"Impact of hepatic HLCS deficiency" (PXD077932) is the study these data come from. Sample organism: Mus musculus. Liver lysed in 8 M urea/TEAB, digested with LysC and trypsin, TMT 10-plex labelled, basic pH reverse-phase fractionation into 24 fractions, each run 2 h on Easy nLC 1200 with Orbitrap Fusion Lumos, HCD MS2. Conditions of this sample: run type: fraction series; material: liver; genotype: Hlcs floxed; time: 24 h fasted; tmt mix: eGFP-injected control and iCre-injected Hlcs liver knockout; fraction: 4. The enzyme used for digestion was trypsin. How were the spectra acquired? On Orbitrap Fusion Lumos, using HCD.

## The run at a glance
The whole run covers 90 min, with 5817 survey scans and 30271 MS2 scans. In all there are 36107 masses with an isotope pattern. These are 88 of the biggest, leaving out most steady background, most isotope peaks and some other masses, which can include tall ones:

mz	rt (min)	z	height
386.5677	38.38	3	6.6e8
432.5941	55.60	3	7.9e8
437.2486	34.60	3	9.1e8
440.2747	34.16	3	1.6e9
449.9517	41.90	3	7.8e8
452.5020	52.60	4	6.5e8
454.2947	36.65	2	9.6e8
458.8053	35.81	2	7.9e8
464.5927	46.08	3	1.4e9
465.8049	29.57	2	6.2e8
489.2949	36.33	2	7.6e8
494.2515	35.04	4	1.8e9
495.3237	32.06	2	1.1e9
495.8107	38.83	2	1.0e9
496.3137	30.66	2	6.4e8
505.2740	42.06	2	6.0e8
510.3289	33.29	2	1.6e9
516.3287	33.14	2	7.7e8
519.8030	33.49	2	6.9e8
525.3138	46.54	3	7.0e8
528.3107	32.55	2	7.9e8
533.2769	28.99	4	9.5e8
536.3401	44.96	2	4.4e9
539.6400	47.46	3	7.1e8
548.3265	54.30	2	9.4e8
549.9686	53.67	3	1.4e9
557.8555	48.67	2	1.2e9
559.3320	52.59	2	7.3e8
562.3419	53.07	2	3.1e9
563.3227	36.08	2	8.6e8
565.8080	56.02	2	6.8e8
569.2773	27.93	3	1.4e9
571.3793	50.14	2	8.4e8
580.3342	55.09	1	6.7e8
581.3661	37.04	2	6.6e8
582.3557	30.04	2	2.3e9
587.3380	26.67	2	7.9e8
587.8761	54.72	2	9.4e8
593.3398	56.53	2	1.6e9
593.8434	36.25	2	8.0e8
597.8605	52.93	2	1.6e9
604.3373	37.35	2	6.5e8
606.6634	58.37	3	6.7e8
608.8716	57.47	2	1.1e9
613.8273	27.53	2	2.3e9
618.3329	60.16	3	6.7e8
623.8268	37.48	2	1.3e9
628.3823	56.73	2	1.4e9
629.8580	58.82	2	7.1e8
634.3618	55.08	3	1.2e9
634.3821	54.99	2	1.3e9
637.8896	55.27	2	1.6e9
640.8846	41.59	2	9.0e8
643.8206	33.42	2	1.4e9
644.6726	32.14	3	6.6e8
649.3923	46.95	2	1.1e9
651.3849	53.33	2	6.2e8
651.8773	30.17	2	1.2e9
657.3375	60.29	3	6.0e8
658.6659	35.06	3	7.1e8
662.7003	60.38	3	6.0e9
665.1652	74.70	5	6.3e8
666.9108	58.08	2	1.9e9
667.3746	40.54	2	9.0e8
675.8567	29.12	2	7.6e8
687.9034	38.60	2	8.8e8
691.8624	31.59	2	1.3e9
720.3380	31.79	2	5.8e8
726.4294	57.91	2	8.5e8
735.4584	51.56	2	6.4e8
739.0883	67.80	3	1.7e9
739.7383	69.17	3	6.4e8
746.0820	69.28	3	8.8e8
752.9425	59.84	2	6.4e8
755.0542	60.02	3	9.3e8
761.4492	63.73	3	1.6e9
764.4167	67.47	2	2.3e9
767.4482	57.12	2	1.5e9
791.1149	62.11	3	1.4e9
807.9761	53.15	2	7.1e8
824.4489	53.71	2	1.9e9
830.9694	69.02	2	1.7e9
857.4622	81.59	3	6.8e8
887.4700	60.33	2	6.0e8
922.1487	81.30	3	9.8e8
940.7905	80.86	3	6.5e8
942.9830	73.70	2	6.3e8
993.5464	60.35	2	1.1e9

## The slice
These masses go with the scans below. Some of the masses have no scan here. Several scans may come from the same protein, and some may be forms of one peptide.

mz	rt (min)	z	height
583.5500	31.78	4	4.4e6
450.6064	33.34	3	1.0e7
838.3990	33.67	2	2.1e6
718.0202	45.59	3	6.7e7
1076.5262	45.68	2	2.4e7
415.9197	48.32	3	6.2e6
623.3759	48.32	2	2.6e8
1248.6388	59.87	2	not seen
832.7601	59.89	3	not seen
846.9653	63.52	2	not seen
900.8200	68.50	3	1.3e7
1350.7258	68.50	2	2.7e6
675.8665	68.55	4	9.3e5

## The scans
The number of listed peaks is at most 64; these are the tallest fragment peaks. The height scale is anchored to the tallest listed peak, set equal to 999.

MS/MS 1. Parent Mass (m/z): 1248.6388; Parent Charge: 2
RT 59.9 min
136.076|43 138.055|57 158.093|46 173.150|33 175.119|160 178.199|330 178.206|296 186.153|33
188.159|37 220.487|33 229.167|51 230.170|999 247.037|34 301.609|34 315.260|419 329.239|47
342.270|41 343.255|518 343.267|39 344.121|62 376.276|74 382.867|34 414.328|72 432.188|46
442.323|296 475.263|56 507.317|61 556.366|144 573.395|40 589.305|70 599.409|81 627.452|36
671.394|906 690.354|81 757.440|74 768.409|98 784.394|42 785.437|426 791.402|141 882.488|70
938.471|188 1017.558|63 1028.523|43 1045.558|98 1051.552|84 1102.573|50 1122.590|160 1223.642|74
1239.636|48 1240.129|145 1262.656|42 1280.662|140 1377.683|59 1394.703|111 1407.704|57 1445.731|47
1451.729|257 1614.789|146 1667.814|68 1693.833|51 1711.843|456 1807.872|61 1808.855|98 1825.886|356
Proposed peptide: (tmt)-IVNDNPYGNGTAIFTTNGATAR - confident
Ions assigned:
  136.076 immonium Y
  158.093 y1-NH3
  175.119 y1
  230.170 cleaved tag
  315.260 a1
  343.255 b1
  344.121 internal-NDN
  414.328 a2
  432.188 internal-NPYG
  442.323 b2
  475.263 y5
  556.366 b3
  589.305 y6
  671.394 b4
  690.354 y7
  757.440 a5
  768.409 b5-NH3
  785.437 b5
  791.402 y8
  882.488 b6
  938.471 y9
  1017.558 a7
  1028.523 b7-NH3
  1045.558 b7
  1051.552 y10
  1102.573 b8
  1122.590 y11
  1223.642 y12
  1239.636 precursor-H2O++
  1240.129 precursor-NH3++
  1262.656 y13-H2O
  1280.662 y13
  1377.683 y14-NH3
  1394.703 y14
  1445.731 b12
  1451.729 y15
  1614.789 y16
  1693.833 y17-H2O
  1711.843 y17
  1807.872 y18-H2O
  1808.855 y18-NH3
  1825.886 y18

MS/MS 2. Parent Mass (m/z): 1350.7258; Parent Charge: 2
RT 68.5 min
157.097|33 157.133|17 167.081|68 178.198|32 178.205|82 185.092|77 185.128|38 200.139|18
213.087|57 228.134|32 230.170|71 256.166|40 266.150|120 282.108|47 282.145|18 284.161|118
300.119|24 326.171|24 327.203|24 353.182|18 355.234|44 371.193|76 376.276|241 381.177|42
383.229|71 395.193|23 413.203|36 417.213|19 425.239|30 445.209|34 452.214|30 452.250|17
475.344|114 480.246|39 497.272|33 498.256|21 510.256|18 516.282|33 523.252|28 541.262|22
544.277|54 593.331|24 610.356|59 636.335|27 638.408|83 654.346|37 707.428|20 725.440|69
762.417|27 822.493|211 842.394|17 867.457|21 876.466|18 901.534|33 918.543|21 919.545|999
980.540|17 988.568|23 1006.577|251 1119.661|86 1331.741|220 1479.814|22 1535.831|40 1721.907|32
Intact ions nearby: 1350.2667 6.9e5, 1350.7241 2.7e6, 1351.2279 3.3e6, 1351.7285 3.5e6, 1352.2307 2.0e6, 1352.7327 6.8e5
Proposed peptide: LAADPSVVNLGQGFPDISPPSYVK(tmt) - confident
Ions assigned:
  157.097 internal-PS-CO
  157.133 a2
  167.081 internal-PS-H2O
  185.092 internal-PS
  185.128 b2
  200.139 internal-NL-CO
  213.087 internal-DP
  228.134 internal-NL
  230.170 cleaved tag
  256.166 b3
  266.150 internal-PSV-H2O
  282.108 internal-DPS-H2O
  282.145 internal-SPP
  284.161 internal-PSV
  300.119 internal-DPS
  326.171 internal-PDI
  327.203 internal-VNL
  353.182 b4-H2O
  371.193 b4
  376.276 y1
  383.229 internal-PSVV
  413.203 internal-PDIS
  445.209 internal-PPSY
  475.344 y2
  497.272 internal-PSVVN
  510.256 internal-PDISP
  544.277 internal-PPSYV
  610.356 internal-PSVVNL
  636.335 b7-H2O
  638.408 y3
  654.346 b7
  707.428 y4-H2O
  725.440 y4
  822.493 y5
  867.457 b9
  901.534 y6-H2O
  919.545 y6
  980.540 b10
  988.568 y7-H2O
  1006.577 y7
  1119.661 y8
  1331.741 y10
  1535.831 y12

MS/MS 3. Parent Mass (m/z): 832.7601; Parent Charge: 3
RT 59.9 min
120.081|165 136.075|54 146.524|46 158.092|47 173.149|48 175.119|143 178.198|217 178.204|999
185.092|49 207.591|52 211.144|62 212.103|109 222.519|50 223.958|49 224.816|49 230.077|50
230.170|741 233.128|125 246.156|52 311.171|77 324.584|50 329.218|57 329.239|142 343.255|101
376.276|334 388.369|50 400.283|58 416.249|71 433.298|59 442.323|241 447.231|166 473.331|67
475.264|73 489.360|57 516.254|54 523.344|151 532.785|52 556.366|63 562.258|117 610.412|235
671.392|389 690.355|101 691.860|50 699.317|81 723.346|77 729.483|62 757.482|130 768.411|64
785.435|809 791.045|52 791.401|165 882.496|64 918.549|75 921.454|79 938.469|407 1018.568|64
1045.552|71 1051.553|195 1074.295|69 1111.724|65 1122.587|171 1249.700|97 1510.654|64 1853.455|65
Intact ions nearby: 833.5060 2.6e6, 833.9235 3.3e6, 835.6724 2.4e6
The same neutral mass as scan 1, in a different charge state and at about the same time. Recurring here: scan 1's b7, y1, y5, y7, y8, y9, y10 and y11.
Proposed peptide: (tmt)-IVNDNPYGNGTAIFTTNGATAR - confident
Ions assigned:
  120.081 immonium F
  136.075 immonium Y
  158.092 y1-NH3
  175.119 y1
  230.170 cleaved tag
  246.156 y2
  343.255 b1
  442.323 b2
  475.264 y5
  556.366 b3
  671.392 b4
  690.355 y7
  768.411 b5-NH3
  785.435 b5
  791.401 y8
  882.496 b6
  938.469 y9
  1045.552 b7
  1051.553 y10
  1122.587 y11

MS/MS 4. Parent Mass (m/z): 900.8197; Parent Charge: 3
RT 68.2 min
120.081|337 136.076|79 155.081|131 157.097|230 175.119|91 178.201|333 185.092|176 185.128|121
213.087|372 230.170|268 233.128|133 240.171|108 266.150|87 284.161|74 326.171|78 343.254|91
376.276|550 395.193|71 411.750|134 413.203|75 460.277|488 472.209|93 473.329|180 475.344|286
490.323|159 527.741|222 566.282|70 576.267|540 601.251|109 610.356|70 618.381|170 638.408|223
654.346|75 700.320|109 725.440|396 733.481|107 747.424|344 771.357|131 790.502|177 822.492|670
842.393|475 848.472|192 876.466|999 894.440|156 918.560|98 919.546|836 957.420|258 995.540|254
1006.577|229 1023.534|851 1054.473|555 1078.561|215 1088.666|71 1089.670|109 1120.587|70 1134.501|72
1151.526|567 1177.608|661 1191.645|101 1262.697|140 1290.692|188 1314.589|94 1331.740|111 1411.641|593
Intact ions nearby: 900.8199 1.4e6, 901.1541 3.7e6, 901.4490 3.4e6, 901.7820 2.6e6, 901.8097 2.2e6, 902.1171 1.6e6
The same neutral mass as scan 2, in a different charge state and at about the same time. Shared peaks include scan 2's y1, y2, y3, y4, y5, y6, y7 and y10.
Proposed peptide: LAADPSVVNLGQGFPDISPPSYVK(tmt) - probable
Ions assigned:
  120.081 immonium F
  136.076 immonium Y
  185.128 b2
  230.170 cleaved tag
  266.150 internal-PSV-H2O
  284.161 internal-PSV
  326.171 internal-PDI
  376.276 y1
  411.750 y5++
  413.203 internal-PDIS
  460.277 y6++
  475.344 y2
  610.356 internal-PSVVNL
  638.408 y3
  654.346 b7
  725.440 y4
  822.492 y5
  919.546 y6
  1006.577 y7
  1331.740 y10

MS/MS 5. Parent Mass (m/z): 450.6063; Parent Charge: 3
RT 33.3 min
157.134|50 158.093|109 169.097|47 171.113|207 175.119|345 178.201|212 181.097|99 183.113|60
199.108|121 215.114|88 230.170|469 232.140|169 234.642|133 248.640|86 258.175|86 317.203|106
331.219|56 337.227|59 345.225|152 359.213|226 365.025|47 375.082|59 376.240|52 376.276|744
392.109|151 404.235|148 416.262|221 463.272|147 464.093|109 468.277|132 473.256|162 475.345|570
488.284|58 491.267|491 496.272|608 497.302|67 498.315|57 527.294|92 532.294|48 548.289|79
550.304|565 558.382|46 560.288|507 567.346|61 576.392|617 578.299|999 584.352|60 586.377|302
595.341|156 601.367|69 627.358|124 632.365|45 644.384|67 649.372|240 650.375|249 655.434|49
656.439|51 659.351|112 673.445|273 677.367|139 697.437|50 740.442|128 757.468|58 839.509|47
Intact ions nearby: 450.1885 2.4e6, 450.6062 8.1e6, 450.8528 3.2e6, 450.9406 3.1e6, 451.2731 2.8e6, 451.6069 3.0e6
Proposed peptide: (tmt)-SSSSVPTVK(tmt) - confident
Ions assigned:
  171.113 internal-PT-CO
  181.097 internal-PT-H2O
  199.108 internal-PT
  230.170 cleaved tag
  317.203 b1
  337.227 y4++
  376.240 a2
  376.276 y1
  404.235 b2
  463.272 a3
  473.256 b3-H2O
  475.345 y2
  491.267 b3
  550.304 a4
  558.382 y3-H2O
  560.288 b4-H2O
  576.392 y3
  578.299 b4
  649.372 a5
  655.434 y4-H2O
  659.351 b5-H2O
  673.445 y4
  677.367 b5

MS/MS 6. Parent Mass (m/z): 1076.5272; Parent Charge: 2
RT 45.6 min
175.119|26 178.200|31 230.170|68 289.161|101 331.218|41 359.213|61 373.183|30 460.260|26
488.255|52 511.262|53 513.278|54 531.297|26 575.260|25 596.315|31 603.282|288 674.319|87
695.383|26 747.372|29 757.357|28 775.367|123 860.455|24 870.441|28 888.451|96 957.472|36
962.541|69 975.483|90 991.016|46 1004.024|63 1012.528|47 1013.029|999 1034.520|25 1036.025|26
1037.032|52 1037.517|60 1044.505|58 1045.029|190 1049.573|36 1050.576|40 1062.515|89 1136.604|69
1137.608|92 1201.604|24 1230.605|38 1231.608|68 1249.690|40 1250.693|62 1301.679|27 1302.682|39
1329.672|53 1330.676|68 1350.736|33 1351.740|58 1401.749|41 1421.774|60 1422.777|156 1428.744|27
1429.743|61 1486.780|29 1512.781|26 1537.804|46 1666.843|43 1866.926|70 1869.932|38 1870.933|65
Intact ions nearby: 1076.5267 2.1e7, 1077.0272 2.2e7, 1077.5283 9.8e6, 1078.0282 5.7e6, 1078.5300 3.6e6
Proposed peptide: (tmt)-EEDATLSSPAVVM(ox)PTM(ox)GR - confident
Ions assigned:
  175.119 y1
  230.170 cleaved tag
  331.218 a1
  359.213 b1
  460.260 a2
  488.255 b2
  513.278 y5-CH4SO
  603.282 b3
  674.319 b4
  747.372 a5
  757.357 b5-H2O
  775.367 b5
  860.455 a6
  870.441 b6-H2O
  888.451 b6
  957.472 b7-H2O
  975.483 b7
  1034.520 a8
  1044.505 b8-H2O
  1062.515 b8
  1230.605 b10
  1301.679 a11
  1302.682 a11 M+1
  1329.672 b11
  1330.676 b11 M+1
  1428.744 b12

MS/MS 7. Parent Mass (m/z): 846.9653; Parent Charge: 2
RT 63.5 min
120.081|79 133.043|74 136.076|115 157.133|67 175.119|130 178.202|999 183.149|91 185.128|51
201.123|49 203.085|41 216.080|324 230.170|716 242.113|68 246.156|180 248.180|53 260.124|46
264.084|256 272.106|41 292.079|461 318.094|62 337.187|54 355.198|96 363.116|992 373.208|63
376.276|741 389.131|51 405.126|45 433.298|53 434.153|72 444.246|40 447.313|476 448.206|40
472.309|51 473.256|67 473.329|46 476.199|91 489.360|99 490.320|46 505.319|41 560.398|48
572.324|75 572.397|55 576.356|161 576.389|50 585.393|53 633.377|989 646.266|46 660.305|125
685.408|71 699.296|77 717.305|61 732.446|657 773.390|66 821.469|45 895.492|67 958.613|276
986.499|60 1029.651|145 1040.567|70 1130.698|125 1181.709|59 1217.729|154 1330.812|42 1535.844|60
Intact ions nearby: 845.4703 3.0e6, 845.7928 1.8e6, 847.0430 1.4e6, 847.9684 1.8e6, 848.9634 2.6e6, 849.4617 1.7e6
Proposed peptide: C(cam)MALSTAILVGEAK(tmt) - confident
Ions assigned:
  133.043 a1
  157.133 internal-AL-CO
  185.128 internal-AL
  201.123 internal-LS
  203.085 internal-MA
  230.170 cleaved tag
  242.113 internal-STA-H2O
  260.124 internal-STA
  264.084 a2
  292.079 b2
  363.116 b3
  373.208 internal-ALST
  376.276 y1
  447.313 y2
  448.206 a4
  476.199 b4
  576.356 y3
  633.377 y4
  646.266 b6-H2O
  717.305 b7-H2O
  732.446 y5
  958.613 y7
  1029.651 y8
  1130.698 y9
  1217.729 y10
  1330.812 y11

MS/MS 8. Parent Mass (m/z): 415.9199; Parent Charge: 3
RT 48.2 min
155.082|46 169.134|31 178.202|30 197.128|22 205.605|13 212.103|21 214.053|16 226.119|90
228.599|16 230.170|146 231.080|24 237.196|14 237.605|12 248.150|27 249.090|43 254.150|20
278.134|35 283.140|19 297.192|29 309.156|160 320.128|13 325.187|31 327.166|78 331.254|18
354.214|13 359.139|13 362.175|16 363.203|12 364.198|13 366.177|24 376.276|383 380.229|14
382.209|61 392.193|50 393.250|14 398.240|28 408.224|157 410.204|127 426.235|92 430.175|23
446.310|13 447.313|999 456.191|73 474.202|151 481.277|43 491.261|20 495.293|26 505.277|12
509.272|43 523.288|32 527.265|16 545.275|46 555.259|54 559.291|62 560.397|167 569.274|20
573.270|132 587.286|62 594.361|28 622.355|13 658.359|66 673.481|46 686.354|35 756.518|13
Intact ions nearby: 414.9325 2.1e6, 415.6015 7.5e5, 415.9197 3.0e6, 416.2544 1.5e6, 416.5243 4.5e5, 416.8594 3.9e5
Proposed peptide: VPGATM(ox)LLAK(tmt) - confident
Ions assigned:
  155.082 internal-PG
  169.134 a2
  197.128 b2
  226.119 internal-PGA
  230.170 cleaved tag
  231.080 internal-TM(ox)-H2O
  249.090 internal-TM(ox)
  254.150 b3
  297.192 a4
  320.128 internal-ATM(ox)
  325.187 b4
  327.166 internal-PGAT
  362.175 internal-TM(ox)L
  376.276 y1
  398.240 a5
  408.224 b5-H2O
  426.235 b5
  447.313 y2
  474.202 internal-PGATM(ox)
  509.272 b6-CH4SO
  545.275 a6
  555.259 b6-H2O
  560.397 y3
  573.270 b6
  587.286 internal-PGATM(ox)L
  622.355 b7-CH4SO
  658.359 a7
  673.481 y4
  686.354 b7
  756.518 y5-CH4SO

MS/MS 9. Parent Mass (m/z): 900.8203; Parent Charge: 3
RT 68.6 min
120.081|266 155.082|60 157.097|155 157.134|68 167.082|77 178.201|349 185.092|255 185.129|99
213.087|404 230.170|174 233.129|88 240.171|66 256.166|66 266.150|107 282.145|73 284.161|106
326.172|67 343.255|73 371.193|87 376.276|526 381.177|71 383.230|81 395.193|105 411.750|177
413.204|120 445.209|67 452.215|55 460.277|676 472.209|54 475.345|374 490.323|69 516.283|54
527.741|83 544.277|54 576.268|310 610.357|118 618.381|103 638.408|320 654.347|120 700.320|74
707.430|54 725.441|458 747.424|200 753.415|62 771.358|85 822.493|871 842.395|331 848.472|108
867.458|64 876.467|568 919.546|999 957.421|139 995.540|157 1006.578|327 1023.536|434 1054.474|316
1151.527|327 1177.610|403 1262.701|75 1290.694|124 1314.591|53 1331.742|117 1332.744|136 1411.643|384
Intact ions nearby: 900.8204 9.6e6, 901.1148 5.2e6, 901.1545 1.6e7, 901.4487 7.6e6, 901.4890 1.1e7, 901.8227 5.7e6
The same precursor as scan 4 and at about the same time. Recurring here: that scan's y3, y4, y5, y5++, y6, y6++, y7 and y10.
Proposed peptide: LAADPSVVNLGQGFPDISPPSYVK(tmt) - confident
Ions assigned:
  120.081 immonium F
  157.097 internal-PS-CO
  157.134 a2
  167.082 internal-PS-H2O
  185.092 internal-PS
  185.129 b2
  213.087 internal-DP
  230.170 cleaved tag
  256.166 b3
  266.150 internal-PSV-H2O
  282.145 internal-SPP
  284.161 internal-PSV
  326.172 internal-PDI
  371.193 b4
  376.276 y1
  383.230 internal-PSVV
  411.750 y5++
  413.204 internal-PDIS
  445.209 internal-PPSY
  460.277 y6++
  475.345 y2
  544.277 internal-PPSYV
  610.357 internal-PSVVNL
  638.408 y3
  654.347 b7
  707.430 y4-H2O
  725.441 y4
  753.415 b8
  822.493 y5
  867.458 b9
  919.546 y6
  1006.578 y7
  1331.742 y10
  1332.744 y10 M+1

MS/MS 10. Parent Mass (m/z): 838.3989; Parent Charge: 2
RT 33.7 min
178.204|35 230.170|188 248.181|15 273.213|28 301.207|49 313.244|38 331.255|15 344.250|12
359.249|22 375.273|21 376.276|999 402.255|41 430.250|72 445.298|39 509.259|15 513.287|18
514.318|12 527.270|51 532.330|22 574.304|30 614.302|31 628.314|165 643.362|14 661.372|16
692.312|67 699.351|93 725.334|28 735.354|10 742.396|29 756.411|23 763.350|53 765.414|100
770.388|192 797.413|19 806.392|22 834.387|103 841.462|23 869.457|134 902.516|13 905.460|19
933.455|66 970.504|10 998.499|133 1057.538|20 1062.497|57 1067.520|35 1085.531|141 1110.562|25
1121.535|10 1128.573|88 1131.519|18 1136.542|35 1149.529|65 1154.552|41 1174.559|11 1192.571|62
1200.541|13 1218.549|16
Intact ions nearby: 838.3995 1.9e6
Proposed peptide: (tmt)-AEM(ox)DAAVESC(triox)K(tmt) - probable
Ions assigned:
  230.170 cleaved tag
  273.213 a1
  301.207 b1
  359.249 y1-NH3
  376.276 y1
  402.255 a2
  430.250 b2
  509.259 y2-H2O
  513.287 b3-CH4SO
  527.270 y2
  614.302 y3
  628.314 b4-CH4SO
  692.312 b4
  699.351 b5-CH4SO
  725.334 y4-H2O
  735.354 a5
  763.350 b5
  770.388 b6-CH4SO
  806.392 a6
  834.387 b6
  869.457 b7-CH4SO
  905.460 a7
  933.455 b7
  998.499 b8-CH4SO
  1062.497 b8
  1085.531 b9-CH4SO
  1121.535 a9
  1131.519 b9-H2O
  1149.529 b9

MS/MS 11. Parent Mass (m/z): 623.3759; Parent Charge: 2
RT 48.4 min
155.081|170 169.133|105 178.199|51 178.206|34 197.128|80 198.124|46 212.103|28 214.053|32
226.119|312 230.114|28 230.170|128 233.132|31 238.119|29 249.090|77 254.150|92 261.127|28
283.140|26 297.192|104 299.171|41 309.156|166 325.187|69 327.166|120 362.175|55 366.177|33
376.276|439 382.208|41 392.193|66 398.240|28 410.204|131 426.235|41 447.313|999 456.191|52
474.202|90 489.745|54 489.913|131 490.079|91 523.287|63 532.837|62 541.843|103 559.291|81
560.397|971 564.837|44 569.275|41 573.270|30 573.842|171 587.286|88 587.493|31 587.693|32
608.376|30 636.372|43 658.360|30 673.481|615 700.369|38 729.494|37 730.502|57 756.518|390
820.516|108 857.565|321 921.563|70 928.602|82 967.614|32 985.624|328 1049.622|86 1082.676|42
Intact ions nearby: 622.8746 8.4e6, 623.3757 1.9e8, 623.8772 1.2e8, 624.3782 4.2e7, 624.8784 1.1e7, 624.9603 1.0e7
Same neutral mass as scan 8, in a different charge state and at about the same time. Recurring here: scan 8's b3, b4, b5, b6, y1, y2, y3 and y4.
Proposed peptide: VPGATM(ox)LLAK(tmt) - confident
Ions assigned:
  155.081 internal-PG
  169.133 a2
  197.128 b2
  212.103 internal-GAT-H2O
  226.119 internal-PGA
  230.114 internal-GAT
  230.170 cleaved tag
  233.132 internal-M(ox)L-CO
  249.090 internal-TM(ox)
  254.150 b3
  261.127 internal-M(ox)L
  297.192 a4
  325.187 b4
  327.166 internal-PGAT
  362.175 internal-TM(ox)L
  376.276 y1
  398.240 a5
  426.235 b5
  447.313 y2
  474.202 internal-PGATM(ox)
  541.843 y9-CH4SO++
  560.397 y3
  564.837 y9-H2O++
  573.270 b6
  573.842 y9++
  587.286 internal-PGATM(ox)L
  673.481 y4
  756.518 y5-CH4SO
  820.516 y5
  857.565 y6-CH4SO
  921.563 y6
  928.602 y7-CH4SO
  985.624 y8-CH4SO
  1049.622 y8
  1082.676 y9-CH4SO

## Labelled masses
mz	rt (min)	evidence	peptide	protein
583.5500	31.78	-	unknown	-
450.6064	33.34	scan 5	(tmt)-SSSSVPTVK(tmt)	Aldh6a1
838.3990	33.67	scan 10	(tmt)-AEM(ox)DAAVESC(triox)K(tmt)	Aldh6a1
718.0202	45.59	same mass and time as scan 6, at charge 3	(tmt)-EEDATLSSPAVVM(ox)PTM(ox)GR	Aldh6a1
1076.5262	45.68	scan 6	(tmt)-EEDATLSSPAVVM(ox)PTM(ox)GR	Aldh6a1
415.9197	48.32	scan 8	VPGATM(ox)LLAK(tmt)	Aldh6a1
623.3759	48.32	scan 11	VPGATM(ox)LLAK(tmt)	Aldh6a1
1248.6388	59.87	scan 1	(tmt)-IVNDNPYGNGTAIFTTNGATAR	Aldh6a1
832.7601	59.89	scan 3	(tmt)-IVNDNPYGNGTAIFTTNGATAR	Aldh6a1
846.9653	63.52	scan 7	C(cam)MALSTAILVGEAK(tmt)	Aldh6a1
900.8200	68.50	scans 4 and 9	LAADPSVVNLGQGFPDISPPSYVK(tmt)	Kyat3
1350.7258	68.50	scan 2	LAADPSVVNLGQGFPDISPPSYVK(tmt)	Kyat3
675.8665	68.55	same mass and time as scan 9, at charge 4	LAADPSVVNLGQGFPDISPPSYVK(tmt)	Kyat3

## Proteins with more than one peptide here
- Scans 1, 3, 5, 6, 7, 8, 10 and 11: 6 peptides of Methylmalonate-semialdehyde/malonate-semialdehyde dehydrogenase [acylating], mitochondrial (Aldh6a1, Q9EQ20). These scans cover residues 33-41, 77-87, 214-223, 317-330, 437-458 and 518-535 of its 535 residues.